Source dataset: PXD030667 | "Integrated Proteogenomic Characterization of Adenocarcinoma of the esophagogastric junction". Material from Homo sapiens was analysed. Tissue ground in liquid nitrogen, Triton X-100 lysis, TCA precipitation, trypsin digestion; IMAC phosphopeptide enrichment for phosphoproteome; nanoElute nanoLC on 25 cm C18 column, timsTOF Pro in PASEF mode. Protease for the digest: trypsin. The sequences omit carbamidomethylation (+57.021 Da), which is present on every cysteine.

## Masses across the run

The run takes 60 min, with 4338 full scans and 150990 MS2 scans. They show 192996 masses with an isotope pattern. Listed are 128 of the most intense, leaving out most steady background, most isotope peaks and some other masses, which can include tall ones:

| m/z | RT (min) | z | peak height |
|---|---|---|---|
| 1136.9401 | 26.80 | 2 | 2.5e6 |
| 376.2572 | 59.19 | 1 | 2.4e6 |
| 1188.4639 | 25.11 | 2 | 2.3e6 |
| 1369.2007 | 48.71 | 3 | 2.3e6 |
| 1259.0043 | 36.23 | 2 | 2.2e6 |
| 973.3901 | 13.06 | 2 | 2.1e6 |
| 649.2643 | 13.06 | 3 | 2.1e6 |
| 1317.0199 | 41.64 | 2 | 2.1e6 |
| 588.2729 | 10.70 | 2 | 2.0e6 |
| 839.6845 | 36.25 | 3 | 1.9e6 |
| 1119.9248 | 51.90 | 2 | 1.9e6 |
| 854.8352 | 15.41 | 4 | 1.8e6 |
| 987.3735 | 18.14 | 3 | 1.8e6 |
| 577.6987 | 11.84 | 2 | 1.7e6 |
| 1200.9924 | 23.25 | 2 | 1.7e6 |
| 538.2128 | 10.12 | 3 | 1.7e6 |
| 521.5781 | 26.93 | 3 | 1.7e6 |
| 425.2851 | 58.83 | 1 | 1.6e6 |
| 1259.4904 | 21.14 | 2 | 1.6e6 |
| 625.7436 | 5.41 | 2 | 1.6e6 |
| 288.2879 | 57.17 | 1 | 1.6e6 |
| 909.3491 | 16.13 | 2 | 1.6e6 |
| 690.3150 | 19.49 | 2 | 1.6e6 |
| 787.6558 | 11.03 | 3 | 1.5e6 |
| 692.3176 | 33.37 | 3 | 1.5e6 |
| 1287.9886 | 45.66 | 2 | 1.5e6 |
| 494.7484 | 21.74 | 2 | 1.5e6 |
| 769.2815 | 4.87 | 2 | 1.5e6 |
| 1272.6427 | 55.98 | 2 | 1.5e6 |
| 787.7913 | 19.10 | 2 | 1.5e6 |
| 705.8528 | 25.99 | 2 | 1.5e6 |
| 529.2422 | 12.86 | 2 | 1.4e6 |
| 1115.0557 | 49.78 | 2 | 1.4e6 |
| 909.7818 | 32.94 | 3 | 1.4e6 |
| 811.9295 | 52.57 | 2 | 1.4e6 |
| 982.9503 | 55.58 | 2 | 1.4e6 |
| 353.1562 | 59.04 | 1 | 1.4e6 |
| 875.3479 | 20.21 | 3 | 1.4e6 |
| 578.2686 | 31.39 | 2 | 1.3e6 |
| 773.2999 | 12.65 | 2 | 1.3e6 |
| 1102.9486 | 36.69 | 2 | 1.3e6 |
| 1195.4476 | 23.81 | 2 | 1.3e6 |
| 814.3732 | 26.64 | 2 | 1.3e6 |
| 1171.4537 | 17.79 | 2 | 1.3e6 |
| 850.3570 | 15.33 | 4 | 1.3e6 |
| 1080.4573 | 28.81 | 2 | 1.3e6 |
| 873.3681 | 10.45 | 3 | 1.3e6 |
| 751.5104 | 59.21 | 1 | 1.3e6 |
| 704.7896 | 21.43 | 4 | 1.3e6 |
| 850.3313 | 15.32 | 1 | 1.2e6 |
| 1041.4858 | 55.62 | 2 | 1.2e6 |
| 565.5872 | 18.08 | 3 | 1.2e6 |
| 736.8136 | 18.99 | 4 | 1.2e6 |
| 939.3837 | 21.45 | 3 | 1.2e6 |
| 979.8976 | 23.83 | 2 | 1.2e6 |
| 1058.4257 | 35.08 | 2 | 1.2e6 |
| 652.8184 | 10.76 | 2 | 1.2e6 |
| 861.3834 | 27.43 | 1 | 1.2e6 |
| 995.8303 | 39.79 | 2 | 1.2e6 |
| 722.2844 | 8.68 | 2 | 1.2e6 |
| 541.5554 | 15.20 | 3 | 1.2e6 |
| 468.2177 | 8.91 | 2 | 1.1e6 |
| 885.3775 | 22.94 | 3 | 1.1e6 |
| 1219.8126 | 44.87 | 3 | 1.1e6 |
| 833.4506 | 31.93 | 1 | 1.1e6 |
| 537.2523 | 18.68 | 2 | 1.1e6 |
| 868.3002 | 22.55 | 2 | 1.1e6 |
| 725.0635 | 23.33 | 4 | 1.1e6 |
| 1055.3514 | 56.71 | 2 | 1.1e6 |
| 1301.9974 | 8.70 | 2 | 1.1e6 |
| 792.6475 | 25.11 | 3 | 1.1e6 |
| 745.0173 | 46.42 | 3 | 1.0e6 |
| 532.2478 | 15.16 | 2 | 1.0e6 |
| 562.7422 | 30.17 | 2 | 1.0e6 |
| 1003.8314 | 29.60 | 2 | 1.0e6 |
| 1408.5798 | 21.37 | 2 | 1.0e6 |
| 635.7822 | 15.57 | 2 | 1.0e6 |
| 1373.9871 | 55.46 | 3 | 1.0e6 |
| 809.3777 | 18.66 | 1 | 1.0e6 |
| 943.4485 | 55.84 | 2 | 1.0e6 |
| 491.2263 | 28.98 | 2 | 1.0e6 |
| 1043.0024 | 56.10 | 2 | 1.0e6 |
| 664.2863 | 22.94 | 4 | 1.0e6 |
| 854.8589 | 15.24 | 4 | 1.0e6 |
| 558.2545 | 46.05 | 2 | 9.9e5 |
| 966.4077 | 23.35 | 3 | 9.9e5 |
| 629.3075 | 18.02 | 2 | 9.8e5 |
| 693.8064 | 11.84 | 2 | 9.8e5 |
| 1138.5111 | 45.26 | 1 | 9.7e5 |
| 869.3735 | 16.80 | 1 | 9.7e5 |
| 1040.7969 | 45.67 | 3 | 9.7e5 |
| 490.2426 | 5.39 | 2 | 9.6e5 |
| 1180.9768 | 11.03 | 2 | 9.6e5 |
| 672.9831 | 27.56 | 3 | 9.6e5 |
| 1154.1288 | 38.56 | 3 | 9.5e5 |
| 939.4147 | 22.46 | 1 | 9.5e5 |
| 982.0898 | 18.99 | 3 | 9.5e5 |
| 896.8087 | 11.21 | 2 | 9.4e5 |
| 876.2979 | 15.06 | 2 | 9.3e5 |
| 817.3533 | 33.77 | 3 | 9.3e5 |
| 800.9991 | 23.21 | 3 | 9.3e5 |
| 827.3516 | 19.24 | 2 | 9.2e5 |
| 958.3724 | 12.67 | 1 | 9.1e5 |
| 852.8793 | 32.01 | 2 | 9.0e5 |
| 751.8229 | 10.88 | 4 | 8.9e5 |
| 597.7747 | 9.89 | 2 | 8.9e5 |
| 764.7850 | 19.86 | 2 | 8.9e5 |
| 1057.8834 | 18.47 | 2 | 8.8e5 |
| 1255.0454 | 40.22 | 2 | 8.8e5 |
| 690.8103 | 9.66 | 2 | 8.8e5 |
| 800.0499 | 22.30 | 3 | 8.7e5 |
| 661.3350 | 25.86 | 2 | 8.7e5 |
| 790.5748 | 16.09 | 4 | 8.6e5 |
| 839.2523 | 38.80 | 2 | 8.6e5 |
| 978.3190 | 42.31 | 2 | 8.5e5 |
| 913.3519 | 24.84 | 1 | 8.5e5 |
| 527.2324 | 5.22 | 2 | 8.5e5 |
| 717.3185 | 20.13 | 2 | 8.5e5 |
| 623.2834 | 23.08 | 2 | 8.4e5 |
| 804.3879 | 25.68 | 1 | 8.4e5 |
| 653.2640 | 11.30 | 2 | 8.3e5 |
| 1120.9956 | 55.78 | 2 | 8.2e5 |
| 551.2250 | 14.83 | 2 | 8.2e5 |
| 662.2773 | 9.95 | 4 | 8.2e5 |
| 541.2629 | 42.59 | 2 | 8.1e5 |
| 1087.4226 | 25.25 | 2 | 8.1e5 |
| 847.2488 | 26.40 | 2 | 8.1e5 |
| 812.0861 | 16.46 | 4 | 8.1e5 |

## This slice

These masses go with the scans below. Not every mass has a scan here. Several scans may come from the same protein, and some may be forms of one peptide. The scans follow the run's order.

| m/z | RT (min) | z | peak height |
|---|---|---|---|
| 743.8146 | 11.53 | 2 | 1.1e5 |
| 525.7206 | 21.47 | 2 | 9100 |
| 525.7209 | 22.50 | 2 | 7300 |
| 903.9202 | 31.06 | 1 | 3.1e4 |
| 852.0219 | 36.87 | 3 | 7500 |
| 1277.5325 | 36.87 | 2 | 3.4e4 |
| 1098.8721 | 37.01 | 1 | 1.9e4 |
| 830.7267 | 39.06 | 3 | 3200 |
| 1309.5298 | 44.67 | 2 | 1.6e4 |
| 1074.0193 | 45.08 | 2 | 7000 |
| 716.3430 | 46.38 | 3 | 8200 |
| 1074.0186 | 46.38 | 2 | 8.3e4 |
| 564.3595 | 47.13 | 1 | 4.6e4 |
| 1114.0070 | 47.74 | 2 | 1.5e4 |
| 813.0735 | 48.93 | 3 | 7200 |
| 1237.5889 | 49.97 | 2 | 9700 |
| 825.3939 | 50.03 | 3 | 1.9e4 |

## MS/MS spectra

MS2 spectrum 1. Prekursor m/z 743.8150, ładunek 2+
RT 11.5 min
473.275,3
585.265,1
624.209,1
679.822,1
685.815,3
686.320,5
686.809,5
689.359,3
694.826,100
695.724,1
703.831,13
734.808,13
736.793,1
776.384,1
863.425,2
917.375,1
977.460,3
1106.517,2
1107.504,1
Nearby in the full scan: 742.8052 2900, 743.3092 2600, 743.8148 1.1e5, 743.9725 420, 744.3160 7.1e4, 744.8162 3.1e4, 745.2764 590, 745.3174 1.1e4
Peak labels: y5 473.275 | y7 689.359 | y8 776.384 | y9 863.425 | y10 977.460 | y11 1106.517 | b5 624.209 | precursor-H3PO4 2+ 694.826 | precursor-H2O 2+ 734.808
Top hit: RGS(ph)ENSSSEGGALR [good, 90%]

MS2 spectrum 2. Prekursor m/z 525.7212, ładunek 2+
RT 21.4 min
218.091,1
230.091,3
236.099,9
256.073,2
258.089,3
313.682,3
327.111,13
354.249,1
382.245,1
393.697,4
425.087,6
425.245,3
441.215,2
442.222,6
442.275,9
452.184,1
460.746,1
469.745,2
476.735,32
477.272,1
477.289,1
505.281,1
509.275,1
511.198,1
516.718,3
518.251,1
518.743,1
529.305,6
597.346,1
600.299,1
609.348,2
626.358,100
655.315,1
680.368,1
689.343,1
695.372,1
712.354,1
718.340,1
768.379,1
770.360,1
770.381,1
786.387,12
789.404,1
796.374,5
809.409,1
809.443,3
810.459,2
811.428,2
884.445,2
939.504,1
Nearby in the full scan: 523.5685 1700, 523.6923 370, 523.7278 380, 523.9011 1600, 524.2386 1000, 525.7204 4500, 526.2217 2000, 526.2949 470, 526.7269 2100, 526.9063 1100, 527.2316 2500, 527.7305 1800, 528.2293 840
Peak labels: y4 442.275 | y5 529.305 | y6 626.358 | y6 2+ 313.682 | y7 786.387 | y7 2+ 393.697 | y8 2+ 442.222 | b3 425.087 | y4-NH3 425.245 | y7-H2O 768.379 | b3-H3PO4 327.111 | b5-H3PO4 511.198 | precursor-H3PO4 2+ 476.735 | precursor-H2O 2+ 516.718 | PC internal 258.089
Top hit: S(ph)PCPSPGIR [firm, 99%]

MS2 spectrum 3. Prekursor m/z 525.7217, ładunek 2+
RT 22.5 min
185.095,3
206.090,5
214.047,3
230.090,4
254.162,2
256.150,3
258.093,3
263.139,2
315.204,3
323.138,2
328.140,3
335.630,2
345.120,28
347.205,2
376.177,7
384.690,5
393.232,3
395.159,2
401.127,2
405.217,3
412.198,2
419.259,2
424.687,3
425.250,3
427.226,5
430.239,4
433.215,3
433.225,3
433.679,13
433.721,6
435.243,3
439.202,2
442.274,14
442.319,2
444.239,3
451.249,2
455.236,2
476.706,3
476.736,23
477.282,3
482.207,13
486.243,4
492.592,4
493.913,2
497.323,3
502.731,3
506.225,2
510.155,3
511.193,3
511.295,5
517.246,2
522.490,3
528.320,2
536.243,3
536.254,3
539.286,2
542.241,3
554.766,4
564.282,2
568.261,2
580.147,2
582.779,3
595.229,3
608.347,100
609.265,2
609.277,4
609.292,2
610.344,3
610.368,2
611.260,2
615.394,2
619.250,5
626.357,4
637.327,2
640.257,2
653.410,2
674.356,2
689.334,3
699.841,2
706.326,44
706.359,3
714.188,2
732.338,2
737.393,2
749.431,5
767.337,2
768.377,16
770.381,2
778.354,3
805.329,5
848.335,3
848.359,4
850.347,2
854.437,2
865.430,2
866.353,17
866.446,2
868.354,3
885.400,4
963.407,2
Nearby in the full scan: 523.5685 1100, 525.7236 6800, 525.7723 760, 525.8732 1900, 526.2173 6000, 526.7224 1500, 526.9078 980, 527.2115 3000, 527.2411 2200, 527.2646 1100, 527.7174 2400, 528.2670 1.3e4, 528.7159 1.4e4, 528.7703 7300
Peak labels: y4 442.274 | y5 609.277 | y6 706.326 | y7 866.353 | y7 2+ 433.679 | y8 963.407 | y8 2+ 482.207 | b2 185.095 | b3 345.120 | y4-NH3 425.250 | y5-H3PO4 511.295 | y5-H3PO4 2+ 256.150 | y6-H3PO4 608.347 | y7-H3PO4 768.377 | y7-H2O 848.335 | y7-H3PO4 2+ 384.690 | y8-H3PO4 865.430 | y8-H3PO4 2+ 433.225 | b5-H3PO4 511.193 | b8-H3PO4 778.354 | precursor-H3PO4 2+ 476.736
Top hit: SPCPS(ph)PGIR [firm, 99%]

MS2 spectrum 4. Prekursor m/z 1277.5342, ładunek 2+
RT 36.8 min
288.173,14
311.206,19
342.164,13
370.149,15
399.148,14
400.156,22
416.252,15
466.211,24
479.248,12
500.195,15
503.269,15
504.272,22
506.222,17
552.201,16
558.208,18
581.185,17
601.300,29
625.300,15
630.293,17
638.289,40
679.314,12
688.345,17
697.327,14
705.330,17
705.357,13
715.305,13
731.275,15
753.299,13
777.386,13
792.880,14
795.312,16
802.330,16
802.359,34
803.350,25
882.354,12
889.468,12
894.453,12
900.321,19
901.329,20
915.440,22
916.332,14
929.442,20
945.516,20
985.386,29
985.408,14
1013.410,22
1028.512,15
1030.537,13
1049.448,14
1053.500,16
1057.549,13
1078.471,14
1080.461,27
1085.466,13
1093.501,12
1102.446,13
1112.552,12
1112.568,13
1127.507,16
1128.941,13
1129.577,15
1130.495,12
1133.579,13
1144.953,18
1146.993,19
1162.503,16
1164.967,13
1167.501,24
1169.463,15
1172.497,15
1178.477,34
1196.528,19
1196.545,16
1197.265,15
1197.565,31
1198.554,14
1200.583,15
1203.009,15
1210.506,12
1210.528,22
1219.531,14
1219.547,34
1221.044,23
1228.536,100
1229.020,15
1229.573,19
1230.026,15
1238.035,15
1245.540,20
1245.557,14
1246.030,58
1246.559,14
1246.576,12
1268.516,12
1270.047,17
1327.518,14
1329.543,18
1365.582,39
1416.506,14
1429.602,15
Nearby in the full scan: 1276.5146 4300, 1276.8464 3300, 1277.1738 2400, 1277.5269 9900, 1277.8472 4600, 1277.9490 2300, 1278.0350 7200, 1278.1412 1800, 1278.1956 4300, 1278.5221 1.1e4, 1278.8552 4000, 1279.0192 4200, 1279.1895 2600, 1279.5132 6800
Peak labels: y4 466.211 | y6 638.289 | y8 882.354 | y10 1080.461 | y11 1167.501 | y12 1327.518 | b8 900.321 | b9 1013.410 | y20-NH3 2+ 1085.466 | b8-H3PO4 802.359 | b9-H3PO4 915.440 | b10-H3PO4 1028.512 | b11-H3PO4 1129.577 | b11-NH3 1210.528 | b18-H2O 2+ 985.408 | precursor-H3PO4 2+ 1228.536 | precursor-CH4SO 2+ 1245.540 | precursor-H2O 2+ 1268.516 | b8 isotope 901.329
Top hit: S(ph)LSKSDSDLLTCSPTEDATM(ox)GSR [speculative, 35%] or SLSKS(ph)DSDLLTCSPTEDATM(ox)GSR [speculative, 30%] or SLS(ph)KSDSDLLTCSPTEDATM(ox)GSR [speculative, 10%] or SLSKSDS(ph)DLLTCSPTEDATM(ox)GSR [speculative, 10%]

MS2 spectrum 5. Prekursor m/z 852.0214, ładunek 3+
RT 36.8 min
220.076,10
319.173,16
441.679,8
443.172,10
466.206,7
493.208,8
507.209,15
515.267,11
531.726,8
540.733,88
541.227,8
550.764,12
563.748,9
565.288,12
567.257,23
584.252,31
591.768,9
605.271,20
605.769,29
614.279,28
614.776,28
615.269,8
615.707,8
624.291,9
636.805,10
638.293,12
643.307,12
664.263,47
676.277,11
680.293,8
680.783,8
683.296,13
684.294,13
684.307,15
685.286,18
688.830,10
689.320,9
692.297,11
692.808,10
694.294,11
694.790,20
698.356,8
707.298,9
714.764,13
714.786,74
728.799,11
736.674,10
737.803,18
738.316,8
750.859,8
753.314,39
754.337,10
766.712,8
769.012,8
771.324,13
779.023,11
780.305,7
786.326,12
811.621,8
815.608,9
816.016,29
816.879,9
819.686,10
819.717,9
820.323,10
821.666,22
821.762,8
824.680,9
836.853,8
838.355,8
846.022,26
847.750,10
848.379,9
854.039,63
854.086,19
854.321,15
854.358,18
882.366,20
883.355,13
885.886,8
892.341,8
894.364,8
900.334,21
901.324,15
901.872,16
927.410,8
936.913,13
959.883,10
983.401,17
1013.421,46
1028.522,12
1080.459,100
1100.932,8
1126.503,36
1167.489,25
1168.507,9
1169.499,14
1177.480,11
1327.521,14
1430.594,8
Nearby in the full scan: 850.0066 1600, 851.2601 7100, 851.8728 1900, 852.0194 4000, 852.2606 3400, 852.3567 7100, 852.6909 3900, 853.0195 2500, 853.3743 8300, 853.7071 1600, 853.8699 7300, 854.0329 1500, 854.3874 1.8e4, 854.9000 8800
Peak labels: y3 319.173 | y4 466.206 | y5 567.257 | y6 638.293 | y7 753.314 | y8 882.366 | y8 2+ 441.679 | y9 983.401 | y10 1080.459 | y10 2+ 540.733 | y11 1167.489 | y11 2+ 584.252 | y12 1327.521 | y12 2+ 664.263 | y13 2+ 714.786 | y14 2+ 771.324 | y21 2+ 1177.480 | b8 900.334 | b9 1013.421 | b9 2+ 507.209 | b10 1126.503 | b10 2+ 563.748 | b11 2+ 614.279 | b12 2+ 694.294 | b13 2+ 737.803 | b14 2+ 786.326 | b15 2+ 836.853 | y7-CH4SO 689.320 | y10-H2O 2+ 531.726 | b10-H3PO4 1028.522 | b11-H3PO4 2+ 565.288 | b11-H2O 2+ 605.271 | b11-NH3 2+ 605.769 | b12-H2O 2+ 685.286 | b13-H3PO4 2+ 688.830 | b13-H2O 2+ 728.799 | precursor-H2O 3+ 846.022 | b11 2+ isotope 614.776
Top hit: SLSKS(ph)DSDLLTCSPTEDATM(ox)GSR [speculative, 35%] or SLS(ph)KSDSDLLTCSPTEDATM(ox)GSR [speculative, 30%] or S(ph)LSKSDSDLLTCSPTEDATM(ox)GSR [speculative, 20%] or SLSKSDS(ph)DLLTCSPTEDATM(ox)GSR [speculative, 15%]

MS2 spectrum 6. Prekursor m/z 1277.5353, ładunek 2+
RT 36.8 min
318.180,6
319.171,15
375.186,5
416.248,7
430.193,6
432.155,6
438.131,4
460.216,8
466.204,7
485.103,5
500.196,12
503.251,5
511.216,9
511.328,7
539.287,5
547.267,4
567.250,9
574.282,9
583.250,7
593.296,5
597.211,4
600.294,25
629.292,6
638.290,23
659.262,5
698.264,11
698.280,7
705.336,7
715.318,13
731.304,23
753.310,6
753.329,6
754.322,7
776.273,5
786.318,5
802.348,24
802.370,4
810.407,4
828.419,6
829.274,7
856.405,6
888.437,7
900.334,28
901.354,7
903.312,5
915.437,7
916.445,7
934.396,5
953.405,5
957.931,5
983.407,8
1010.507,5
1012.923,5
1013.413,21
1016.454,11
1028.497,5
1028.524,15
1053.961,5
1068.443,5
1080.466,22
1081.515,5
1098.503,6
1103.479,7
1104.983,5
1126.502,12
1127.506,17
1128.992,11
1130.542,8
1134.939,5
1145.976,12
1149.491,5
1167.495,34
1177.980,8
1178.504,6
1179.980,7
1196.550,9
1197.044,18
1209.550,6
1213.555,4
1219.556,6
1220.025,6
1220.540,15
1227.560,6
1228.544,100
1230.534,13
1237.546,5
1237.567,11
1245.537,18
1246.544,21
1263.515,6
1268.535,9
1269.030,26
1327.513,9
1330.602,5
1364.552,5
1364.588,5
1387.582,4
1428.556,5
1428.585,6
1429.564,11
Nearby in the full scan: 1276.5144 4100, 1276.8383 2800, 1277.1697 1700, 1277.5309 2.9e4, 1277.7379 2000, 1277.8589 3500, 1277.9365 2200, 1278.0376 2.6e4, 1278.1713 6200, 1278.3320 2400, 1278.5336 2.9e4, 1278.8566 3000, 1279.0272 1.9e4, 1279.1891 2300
Peak labels: y3 319.171 | y4 466.204 | y5 567.250 | y6 638.290 | y7 753.310 | y9 983.407 | y10 1080.466 | y11 1167.495 | y12 1327.513 | y13 1428.585 | b4 416.248 | b5 583.250 | b6 698.280 | b8 900.334 | b9 1013.413 | b10 1126.502 | b11 1227.560 | b12 1387.582 | y11-H2O 1149.491 | b6-H3PO4 600.294 | b8-H3PO4 802.348 | b9-H3PO4 915.437 | b10-H3PO4 1028.524 | b11-H2O 1209.550 | a10 1098.503 | precursor-H3PO4 2+ 1228.544 | precursor-CH4SO 2+ 1245.537 | precursor-H2O 2+ 1268.535 | precursor-NH3 2+ 1269.030 | b9-H3PO4 isotope 916.445
Top hit: SLSKS(ph)DSDLLTCSPTEDATM(ox)GSR [fair, 65%] or SLS(ph)KSDSDLLTCSPTEDATM(ox)GSR [speculative, 20%]

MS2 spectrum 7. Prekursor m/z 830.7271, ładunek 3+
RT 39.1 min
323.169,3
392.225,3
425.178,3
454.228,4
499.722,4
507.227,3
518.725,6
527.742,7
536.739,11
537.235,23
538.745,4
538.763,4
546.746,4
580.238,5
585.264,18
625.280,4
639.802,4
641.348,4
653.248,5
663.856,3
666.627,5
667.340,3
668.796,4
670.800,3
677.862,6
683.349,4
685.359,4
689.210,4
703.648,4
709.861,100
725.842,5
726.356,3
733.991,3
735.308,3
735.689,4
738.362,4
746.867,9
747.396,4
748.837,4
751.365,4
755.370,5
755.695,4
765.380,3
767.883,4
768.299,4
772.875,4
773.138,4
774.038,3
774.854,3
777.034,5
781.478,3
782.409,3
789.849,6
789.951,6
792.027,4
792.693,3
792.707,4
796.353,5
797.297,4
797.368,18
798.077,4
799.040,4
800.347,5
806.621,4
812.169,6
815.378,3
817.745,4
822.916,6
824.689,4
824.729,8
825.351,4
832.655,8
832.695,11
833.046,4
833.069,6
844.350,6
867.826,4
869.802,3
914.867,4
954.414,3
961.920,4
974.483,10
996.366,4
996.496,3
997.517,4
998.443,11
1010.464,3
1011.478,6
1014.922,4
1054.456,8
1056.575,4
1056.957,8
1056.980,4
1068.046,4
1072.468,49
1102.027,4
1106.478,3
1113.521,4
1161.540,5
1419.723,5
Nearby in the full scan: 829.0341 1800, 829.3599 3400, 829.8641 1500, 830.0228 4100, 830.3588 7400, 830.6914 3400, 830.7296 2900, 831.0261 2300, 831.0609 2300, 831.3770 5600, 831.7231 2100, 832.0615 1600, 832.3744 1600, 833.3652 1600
Peak labels: y9 998.443 | y9 2+ 499.722 | y13 2+ 709.861 | b5 653.248 | b9 1072.468 | b9 2+ 536.739 | b10 2+ 585.264 | b13 2+ 746.867 | y13-CH4SO 2+ 677.862 | y14-NH3 2+ 765.380 | b4-H2O 454.228 | b9-H3PO4 974.483 | b9-H2O 1054.456 | b11-NH3 2+ 625.280 | b12-H3PO4 2+ 641.348 | b13-NH3 2+ 738.362 | precursor-H3PO4 3+ 798.077 | precursor-H2O 3+ 824.729 | PPQ internal 323.169
Top hit: EVDKT(ph)PPPQPPLISSM(ox)DSISQK [tentative, 60%] or something else [tentative, 40%]

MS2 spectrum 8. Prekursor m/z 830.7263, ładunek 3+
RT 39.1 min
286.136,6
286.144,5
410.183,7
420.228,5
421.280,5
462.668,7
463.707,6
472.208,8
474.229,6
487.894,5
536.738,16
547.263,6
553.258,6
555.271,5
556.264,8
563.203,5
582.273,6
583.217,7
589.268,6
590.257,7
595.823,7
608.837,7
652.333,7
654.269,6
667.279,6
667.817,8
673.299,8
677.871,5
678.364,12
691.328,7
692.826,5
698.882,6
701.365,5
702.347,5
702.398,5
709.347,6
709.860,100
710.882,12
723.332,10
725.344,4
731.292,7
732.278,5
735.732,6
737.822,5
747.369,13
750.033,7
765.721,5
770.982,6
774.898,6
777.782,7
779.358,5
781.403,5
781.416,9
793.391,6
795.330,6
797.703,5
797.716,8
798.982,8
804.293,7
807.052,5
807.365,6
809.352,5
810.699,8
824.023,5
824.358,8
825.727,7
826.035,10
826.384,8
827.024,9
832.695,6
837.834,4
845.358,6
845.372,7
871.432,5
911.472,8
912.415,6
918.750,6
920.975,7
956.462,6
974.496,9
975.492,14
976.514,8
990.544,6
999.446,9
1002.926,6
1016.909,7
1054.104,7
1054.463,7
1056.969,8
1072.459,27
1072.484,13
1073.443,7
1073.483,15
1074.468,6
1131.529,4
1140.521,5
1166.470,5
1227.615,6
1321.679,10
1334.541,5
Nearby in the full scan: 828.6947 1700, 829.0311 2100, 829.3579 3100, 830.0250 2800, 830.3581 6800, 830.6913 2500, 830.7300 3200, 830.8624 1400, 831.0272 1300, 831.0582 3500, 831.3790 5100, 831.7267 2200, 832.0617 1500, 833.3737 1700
Peak labels: y10 2+ 556.264 | y12 1321.679 | y13 2+ 709.860 | y20 2+ 1131.529 | b9 1072.459 | b9 2+ 536.738 | y7-NH3 807.365 | y10-H2O 2+ 547.263 | b5-H3PO4 555.271 | b6-H3PO4 652.333 | b6-H2O 732.278 | b8-H2O 2+ 463.707 | b9-H3PO4 974.496 | b9-H2O 1054.463 | b18-H2O 2+ 999.446 | PPLI internal 421.280
Top hit: EVDKT(ph)PPPQPPLISSM(ox)DSISQK [good, 90%]

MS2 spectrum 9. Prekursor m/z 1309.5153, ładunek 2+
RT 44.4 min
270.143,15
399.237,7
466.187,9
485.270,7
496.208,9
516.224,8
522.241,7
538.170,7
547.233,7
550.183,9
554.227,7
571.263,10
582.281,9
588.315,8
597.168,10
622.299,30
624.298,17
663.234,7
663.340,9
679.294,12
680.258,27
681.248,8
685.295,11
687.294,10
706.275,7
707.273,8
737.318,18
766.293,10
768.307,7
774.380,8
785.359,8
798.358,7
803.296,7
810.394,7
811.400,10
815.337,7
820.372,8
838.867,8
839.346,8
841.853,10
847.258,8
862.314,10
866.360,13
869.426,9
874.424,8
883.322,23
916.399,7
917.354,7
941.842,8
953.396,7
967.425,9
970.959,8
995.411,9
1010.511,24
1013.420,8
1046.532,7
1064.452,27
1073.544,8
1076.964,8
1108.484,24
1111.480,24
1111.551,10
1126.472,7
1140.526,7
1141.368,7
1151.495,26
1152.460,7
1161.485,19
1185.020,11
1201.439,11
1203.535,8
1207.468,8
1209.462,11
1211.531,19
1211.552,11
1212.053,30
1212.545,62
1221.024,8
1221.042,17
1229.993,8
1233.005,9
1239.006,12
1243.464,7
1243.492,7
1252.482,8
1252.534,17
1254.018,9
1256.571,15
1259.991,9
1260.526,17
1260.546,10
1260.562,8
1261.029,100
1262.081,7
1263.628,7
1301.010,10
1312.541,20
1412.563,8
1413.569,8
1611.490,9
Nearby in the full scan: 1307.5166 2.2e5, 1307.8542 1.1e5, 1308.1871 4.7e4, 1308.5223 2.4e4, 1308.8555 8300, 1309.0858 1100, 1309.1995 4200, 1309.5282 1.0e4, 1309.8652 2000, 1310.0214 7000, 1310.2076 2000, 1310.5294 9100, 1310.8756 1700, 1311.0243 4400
Peak labels: y6 622.299 | y7 737.318 | y8 866.360 | y9 967.425 | y10 1064.452 | y11 1151.495 | y13 1412.563 | y21 2+ 1209.462 | b4 496.208 | y20-H3PO4 2+ 1076.964 | b3-H3PO4 270.143 | b5-H3PO4 485.270 | b6-H2O 680.258 | b6-NH3 681.248 | b7-H2O 847.258 | b9-H3PO4 995.411 | b10-H3PO4 1108.484 | b12-H3PO4 2+ 685.295 | precursor-H3PO4 2+ 1260.526 | precursor-NH3 2+ 1301.010 | y13 isotope 1413.569
Top hit: SLS(ph)KSDS(ph)DLLTCSPTEDATMGSR [speculative, 30%] or S(ph)LSKS(ph)DSDLLTCSPTEDATMGSR [speculative, 25%] or S(ph)LSKSDS(ph)DLLTCSPTEDATMGSR [speculative, 20%] or SLS(ph)KS(ph)DSDLLTCSPTEDATMGSR [speculative, 20%]

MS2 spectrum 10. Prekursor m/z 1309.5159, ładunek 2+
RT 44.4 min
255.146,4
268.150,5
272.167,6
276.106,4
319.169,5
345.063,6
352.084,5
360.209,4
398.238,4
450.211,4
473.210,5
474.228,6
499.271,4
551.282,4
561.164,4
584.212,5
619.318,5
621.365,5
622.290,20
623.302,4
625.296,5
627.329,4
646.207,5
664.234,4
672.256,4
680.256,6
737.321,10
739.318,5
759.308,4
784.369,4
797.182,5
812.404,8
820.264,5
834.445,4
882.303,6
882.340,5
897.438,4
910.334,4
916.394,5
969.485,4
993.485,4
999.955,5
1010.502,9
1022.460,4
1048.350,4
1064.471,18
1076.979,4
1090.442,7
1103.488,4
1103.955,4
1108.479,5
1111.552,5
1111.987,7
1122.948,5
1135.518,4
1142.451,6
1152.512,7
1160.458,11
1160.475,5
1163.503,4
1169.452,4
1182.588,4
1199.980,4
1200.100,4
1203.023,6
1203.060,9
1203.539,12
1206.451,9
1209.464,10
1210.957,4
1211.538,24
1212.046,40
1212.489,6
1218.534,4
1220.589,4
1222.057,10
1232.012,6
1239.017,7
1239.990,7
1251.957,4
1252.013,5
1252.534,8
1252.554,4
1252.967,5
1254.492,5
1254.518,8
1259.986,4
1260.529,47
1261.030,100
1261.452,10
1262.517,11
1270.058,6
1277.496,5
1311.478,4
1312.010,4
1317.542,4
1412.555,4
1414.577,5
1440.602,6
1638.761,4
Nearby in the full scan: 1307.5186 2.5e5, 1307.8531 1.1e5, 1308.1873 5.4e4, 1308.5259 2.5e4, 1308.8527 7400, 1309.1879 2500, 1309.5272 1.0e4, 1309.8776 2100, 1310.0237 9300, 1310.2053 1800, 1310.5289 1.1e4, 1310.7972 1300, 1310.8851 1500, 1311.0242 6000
Peak labels: y3 319.169 | y4 450.211 | y6 622.290 | y7 737.321 | y10 1064.471 | y13 1412.555 | y15 1638.761 | y21 2+ 1169.452 | b10 1206.451 | y20-H3PO4 2+ 1076.979 | y21-H2O 2+ 1160.475 | b4-H3PO4 398.238 | b6-H3PO4 680.256 | b8-H3PO4 882.340 | b10-H3PO4 1108.479 | precursor-H3PO4 2+ 1260.529 | precursor-H3PO4 2+ isotope 1261.030
Top hit: S(ph)LSKS(ph)DSDLLTCSPTEDATMGSR [tentative, 50%] or S(ph)LSKSDS(ph)DLLTCSPTEDATMGSR [speculative, 15%] or SLS(ph)KS(ph)DSDLLTCSPTEDATMGSR [speculative, 10%] or something else [speculative, 25%]

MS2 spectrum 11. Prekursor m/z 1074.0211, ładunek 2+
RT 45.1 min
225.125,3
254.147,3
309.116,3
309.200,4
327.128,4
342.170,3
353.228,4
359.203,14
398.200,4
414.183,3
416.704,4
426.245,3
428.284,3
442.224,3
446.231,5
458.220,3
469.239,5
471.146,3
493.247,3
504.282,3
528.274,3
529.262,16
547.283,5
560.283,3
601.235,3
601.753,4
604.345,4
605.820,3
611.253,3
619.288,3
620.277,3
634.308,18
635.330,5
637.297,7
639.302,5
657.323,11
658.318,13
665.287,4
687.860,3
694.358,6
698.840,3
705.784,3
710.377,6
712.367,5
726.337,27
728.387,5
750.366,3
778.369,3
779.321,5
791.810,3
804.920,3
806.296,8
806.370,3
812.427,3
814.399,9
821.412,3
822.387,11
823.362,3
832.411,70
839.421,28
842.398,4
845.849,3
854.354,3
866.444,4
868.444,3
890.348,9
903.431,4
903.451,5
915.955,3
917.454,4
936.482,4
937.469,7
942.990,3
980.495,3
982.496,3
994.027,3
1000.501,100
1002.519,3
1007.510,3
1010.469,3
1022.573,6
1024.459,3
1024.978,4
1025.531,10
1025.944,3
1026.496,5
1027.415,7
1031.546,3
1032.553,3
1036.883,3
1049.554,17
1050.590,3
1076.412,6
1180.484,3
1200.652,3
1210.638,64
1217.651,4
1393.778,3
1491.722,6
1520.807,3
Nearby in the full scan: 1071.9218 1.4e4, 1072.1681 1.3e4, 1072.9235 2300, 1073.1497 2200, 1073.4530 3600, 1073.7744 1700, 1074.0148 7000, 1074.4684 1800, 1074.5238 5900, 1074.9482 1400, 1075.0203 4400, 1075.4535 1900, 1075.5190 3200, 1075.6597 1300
Peak labels: y3 359.203 | y4 446.231 | y5 547.283 | y6 634.308 | y8 832.411 | y9 903.451 | y10 1000.501 | y12 1210.638 | y12 2+ 605.820 | y17 2+ 917.454 | b4 442.224 | b5 529.262 | b6 657.323 | y8-H2O 814.399 | y10-H2O 982.496 | y15-H3PO4 1520.807 | y17-H3PO4 2+ 868.444 | b6-H2O 639.302 | b7-H3PO4 726.337 | b7-H2O 806.296 | b8-H3PO4 839.421 | b9-H3PO4 936.482 | b10-H3PO4 1049.554 | b12-H3PO4 1217.651 | LEQS internal 458.220
Top hit: ALEQSQS(ph)LPLPAPTSTSPSR [firm, 99%]

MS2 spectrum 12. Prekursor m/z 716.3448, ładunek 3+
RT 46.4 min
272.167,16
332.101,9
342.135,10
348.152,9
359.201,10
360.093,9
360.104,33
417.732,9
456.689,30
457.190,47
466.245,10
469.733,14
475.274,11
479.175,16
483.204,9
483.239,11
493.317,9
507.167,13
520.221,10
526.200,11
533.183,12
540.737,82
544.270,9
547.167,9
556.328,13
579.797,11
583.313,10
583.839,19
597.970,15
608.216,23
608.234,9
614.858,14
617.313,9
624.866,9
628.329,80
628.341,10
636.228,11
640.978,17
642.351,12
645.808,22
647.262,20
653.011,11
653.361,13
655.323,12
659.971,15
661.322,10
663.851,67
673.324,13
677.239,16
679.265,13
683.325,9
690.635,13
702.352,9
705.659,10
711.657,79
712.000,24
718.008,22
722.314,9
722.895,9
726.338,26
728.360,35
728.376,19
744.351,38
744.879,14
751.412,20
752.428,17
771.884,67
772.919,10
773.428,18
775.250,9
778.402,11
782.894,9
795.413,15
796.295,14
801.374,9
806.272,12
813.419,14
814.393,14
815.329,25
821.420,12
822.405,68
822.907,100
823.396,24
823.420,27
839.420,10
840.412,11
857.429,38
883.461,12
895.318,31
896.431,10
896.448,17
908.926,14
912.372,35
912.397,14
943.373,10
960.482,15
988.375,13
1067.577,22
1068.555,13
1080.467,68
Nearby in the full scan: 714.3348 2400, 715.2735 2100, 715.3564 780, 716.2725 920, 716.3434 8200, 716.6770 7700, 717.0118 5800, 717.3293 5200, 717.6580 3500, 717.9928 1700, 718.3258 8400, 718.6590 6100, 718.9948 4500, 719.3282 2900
Peak labels: y3 359.201 | y4 526.200 | y7 815.329 | y8 912.372 | y8 2+ 456.689 | y10 1080.467 | y10 2+ 540.737 | y12 2+ 645.808 | y13 2+ 702.352 | b7 744.351 | b8 857.429 | b10 1067.577 | y8-H3PO4 814.393 | y9-H2O 2+ 483.204 | y13-H3PO4 2+ 653.361 | y15-NH3 2+ 801.374 | y17-NH3 2+ 908.926 | b7-H2O 726.338 | b8-H2O 839.420 | b8-NH3 840.412
Top hit: ALEQSQSLPLPAPTSTS(ph)PSR [good, 85%] or something else [speculative, 15%]

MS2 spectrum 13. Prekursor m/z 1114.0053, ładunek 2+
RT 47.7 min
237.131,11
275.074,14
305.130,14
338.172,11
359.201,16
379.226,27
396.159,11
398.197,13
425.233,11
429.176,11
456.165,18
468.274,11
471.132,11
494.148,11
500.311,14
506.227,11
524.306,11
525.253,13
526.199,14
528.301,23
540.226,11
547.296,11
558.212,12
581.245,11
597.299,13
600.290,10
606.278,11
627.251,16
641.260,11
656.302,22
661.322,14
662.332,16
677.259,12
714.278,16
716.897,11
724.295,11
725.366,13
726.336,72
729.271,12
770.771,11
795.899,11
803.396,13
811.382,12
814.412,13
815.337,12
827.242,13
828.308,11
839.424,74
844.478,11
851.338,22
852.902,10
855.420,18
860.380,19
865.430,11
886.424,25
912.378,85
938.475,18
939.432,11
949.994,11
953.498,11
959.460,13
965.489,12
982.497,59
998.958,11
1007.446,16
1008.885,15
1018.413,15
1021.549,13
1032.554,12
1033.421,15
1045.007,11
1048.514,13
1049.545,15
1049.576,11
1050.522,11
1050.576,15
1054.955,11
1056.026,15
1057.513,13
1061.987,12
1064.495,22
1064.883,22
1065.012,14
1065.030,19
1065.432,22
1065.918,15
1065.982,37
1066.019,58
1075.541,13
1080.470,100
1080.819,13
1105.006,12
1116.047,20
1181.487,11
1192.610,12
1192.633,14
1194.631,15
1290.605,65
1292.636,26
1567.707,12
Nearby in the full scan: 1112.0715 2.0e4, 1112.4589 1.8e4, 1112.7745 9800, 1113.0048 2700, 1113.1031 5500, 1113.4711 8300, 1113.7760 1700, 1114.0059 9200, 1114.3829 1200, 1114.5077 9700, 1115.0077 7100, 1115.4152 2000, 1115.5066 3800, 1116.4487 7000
Compared with scan 11, this peptide measures about 79.97 Da heavier. The peaks in common include scan 11's y3. Moved by the same mass: that scan's y4 to 526.199, y5 to 627.251, y6 to 714.278, y8 to 912.378, y10 to 1080.470.
Peak labels: y3 359.201 | y4 526.199 | y5 627.251 | y6 714.278 | y8 912.378 | y10 1080.470 | y12 1290.605 | y10-H3PO4 982.497 | y12-H3PO4 1192.633 | b7-H3PO4 726.336 | b8-H3PO4 839.424 | precursor-H3PO4 2+ 1065.012 | precursor-H2O 2+ 1105.006
Top hit: ALEQSQS(ph)LPLPAPTSTS(ph)PSR [tentative, 50%] or ALEQS(ph)QSLPLPAPTSTS(ph)PSR [speculative, 30%] or something else [speculative, 20%]

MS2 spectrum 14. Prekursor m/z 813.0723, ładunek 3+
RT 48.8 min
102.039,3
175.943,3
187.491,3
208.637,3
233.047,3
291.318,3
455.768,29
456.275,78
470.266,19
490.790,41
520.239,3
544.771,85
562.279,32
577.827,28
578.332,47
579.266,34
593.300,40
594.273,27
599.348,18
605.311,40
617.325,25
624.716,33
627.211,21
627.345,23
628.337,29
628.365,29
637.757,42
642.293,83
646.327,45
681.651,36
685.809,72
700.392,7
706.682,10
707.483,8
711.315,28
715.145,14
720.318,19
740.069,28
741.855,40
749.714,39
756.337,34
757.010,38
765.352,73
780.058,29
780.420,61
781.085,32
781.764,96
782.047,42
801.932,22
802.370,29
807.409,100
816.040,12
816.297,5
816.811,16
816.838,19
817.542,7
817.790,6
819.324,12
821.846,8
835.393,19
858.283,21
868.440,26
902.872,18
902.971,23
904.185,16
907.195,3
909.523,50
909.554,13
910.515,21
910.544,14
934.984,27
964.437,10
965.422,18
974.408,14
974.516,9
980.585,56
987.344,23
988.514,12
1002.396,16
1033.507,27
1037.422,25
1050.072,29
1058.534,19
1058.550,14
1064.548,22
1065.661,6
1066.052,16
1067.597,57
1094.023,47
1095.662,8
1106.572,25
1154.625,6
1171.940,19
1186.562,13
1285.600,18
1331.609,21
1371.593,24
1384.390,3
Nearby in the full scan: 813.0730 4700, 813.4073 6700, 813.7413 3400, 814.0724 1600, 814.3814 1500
Peak labels: y4 470.266 | y8 909.554 | y9 980.585 | y9 2+ 490.790 | y10 1067.597 | y11 1154.625 | y11 2+ 577.827 | y15 2+ 801.932 | y20 2+ 1064.548 | b7 835.393 | b8 964.437 | b11 2+ 642.293 | b12 2+ 685.809 | b11-H3PO4 2+ 593.300 | b13-H2O 2+ 720.318 | b14-NH3 2+ 756.337 | precursor-H3PO4 3+ 780.420 | precursor-NH3 3+ 807.409
Top hit: KT(ph)DPLSLEGYVSSAPLTKPPEK [fair, 75%] or KTDPLS(ph)LEGYVSSAPLTKPPEK [speculative, 10%] or something else [speculative, 15%]

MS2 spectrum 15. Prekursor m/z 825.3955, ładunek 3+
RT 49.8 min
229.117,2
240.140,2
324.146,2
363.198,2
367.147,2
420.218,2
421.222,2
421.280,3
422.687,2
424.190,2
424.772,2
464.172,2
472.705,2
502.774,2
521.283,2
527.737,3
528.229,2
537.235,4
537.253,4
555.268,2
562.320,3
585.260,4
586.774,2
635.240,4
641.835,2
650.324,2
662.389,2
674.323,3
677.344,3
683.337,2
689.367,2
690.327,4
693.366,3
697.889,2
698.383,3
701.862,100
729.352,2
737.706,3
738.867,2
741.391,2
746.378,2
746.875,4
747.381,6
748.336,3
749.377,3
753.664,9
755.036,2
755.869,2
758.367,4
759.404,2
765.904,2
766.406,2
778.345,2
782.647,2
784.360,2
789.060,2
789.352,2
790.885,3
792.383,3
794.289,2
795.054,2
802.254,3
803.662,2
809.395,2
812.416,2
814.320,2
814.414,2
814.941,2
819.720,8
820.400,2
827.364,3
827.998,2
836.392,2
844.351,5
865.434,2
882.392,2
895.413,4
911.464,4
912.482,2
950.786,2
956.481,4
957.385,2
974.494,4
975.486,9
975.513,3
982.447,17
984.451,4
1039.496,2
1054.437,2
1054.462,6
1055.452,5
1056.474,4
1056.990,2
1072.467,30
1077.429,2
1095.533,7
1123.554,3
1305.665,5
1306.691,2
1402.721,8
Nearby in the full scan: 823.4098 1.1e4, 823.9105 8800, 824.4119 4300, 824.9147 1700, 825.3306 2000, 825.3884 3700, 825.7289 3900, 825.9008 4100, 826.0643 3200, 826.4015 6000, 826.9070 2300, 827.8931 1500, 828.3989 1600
Against scan 8, the neutral mass is about 15.99 Da lighter. Recurring here: that scan's b9. Moved by the same mass, divided by the ion's charge: that scan's y12 to 1305.665, y13 2+ to 701.862, y20 2+ to 1123.554.
Peak labels: y5 562.320 | y6 677.344 | y8 895.413 | y9 982.447 | y10 1095.533 | y12 1305.665 | y13 1402.721 | y13 2+ 701.862 | y14 2+ 765.904 | y15 2+ 814.414 | y17 2+ 911.464 | y20 2+ 1123.554 | b2 229.117 | b7 2+ 424.190 | b8 2+ 472.705 | b9 1072.467 | b10 2+ 585.260 | b12 2+ 690.327 | b13 2+ 746.875 | b19 2+ 1056.990 | y13-NH3 2+ 693.366 | b5-H3PO4 555.268 | b5-H2O 635.240 | b6-NH3 2+ 367.147 | b7-H3PO4 749.377 | b9-H3PO4 974.494 | b9-H2O 1054.462 | b9-NH3 1055.452 | b9-H2O 2+ 527.737 | b9-NH3 2+ 528.229 | b13-H3PO4 2+ 697.889 | b14-H3PO4 2+ 741.391 | precursor-NH3 3+ 819.720 | PPLI internal 421.280 | b13 2+ isotope 747.381 | y14 2+ isotope 766.406
Top hit: EVDKT(ph)PPPQPPLISSMDSISQK [firm, 99%]

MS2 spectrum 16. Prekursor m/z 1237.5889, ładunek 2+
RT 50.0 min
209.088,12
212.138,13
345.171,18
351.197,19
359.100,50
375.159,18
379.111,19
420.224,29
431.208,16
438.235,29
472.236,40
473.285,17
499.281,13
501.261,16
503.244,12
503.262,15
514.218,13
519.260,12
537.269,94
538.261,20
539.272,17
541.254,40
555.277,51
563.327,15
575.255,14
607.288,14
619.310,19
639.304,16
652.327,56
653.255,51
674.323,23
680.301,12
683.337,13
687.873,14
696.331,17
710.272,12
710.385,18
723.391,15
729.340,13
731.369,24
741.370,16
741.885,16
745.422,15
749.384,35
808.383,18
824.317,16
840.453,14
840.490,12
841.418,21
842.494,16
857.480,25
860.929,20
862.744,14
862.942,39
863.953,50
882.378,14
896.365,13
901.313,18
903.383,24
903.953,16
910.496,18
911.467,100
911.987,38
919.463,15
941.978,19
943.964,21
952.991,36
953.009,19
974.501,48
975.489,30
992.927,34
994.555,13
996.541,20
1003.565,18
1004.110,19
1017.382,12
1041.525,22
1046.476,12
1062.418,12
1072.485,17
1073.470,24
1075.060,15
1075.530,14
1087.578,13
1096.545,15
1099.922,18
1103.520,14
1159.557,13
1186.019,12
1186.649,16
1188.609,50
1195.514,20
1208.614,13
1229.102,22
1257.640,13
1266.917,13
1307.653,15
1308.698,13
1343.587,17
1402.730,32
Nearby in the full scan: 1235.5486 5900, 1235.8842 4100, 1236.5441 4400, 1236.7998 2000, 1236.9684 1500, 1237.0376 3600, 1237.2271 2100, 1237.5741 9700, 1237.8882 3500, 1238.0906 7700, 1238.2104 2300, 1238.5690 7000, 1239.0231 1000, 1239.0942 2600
Same neutral mass as scan 15, in a different charge state and at about the same time. Recurring here: scan 15's b9, y13 and y17 2+.
Peak labels: y7 808.383 | y11 1208.614 | y13 1402.730 | y16 2+ 862.942 | y17 2+ 911.467 | b4 472.236 | b5 653.255 | b9 1072.485 | y3-NH3 345.171 | y18-H3PO4 2+ 952.991 | b5-H3PO4 555.277 | b6-H3PO4 652.327 | b7-H3PO4 749.384 | b9-H3PO4 974.501 | precursor-H3PO4 2+ 1188.609 | precursor-NH3 2+ 1229.102 | PPPQ internal 420.224
Top hit: EVDKT(ph)PPPQPPLISSMDSISQK [good, 90%]

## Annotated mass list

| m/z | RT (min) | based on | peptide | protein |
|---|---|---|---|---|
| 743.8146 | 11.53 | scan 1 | RGS(ph)ENSSSEGGALR | MCF2L |
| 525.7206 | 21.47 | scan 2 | S(ph)PCPSPGIR | MCF2L |
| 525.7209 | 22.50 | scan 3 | SPCPS(ph)PGIR | MCF2L |
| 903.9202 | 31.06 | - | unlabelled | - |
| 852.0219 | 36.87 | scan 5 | SLSKS(ph)DSDLLTCSPTEDATM(ox)GSR (site uncertain) | ANKS1A |
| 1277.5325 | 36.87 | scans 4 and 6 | SLSKS(ph)DSDLLTCSPTEDATM(ox)GSR (site uncertain) | ANKS1A |
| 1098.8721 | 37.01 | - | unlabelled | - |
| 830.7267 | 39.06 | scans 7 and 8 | EVDKT(ph)PPPQPPLISSM(ox)DSISQK | ANKS1A |
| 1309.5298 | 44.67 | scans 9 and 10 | S(ph)LSKS(ph)DSDLLTCSPTEDATMGSR (uncertain) | ANKS1A, if the peptide is right |
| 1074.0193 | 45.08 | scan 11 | ALEQSQS(ph)LPLPAPTSTSPSR | MCF2L |
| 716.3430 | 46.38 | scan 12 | ALEQSQSLPLPAPTSTS(ph)PSR | MCF2L |
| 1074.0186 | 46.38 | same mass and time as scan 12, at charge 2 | ALEQSQSLPLPAPTSTS(ph)PSR | MCF2L |
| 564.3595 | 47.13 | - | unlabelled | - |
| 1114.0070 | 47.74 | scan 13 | ALEQSQS(ph)LPLPAPTSTS(ph)PSR (site uncertain) | MCF2L |
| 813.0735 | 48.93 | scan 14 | KT(ph)DPLSLEGYVSSAPLTKPPEK (site uncertain) | MCF2L |
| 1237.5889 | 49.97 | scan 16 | EVDKT(ph)PPPQPPLISSMDSISQK | ANKS1A |
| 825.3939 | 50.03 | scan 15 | EVDKT(ph)PPPQPPLISSMDSISQK | ANKS1A |

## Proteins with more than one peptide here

- Scans 1, 2, 3, 11, 12, 13 and 14: 4 peptides of Guanine nucleotide exchange factor DBS (MCF2L, O15068). These scans cover residues 578-600, 959-978 and 991-1012 of its 1137 residues.
- Scans 4, 5, 6, 8, 9, 15 and 16: 2 peptides of Ankyrin repeat and SAM domain-containing protein 1A (ANKS1A, Q92625). These scans cover residues 314-335 and 622-644 of its 1134 residues. Scans 7 and 10 may belong here too.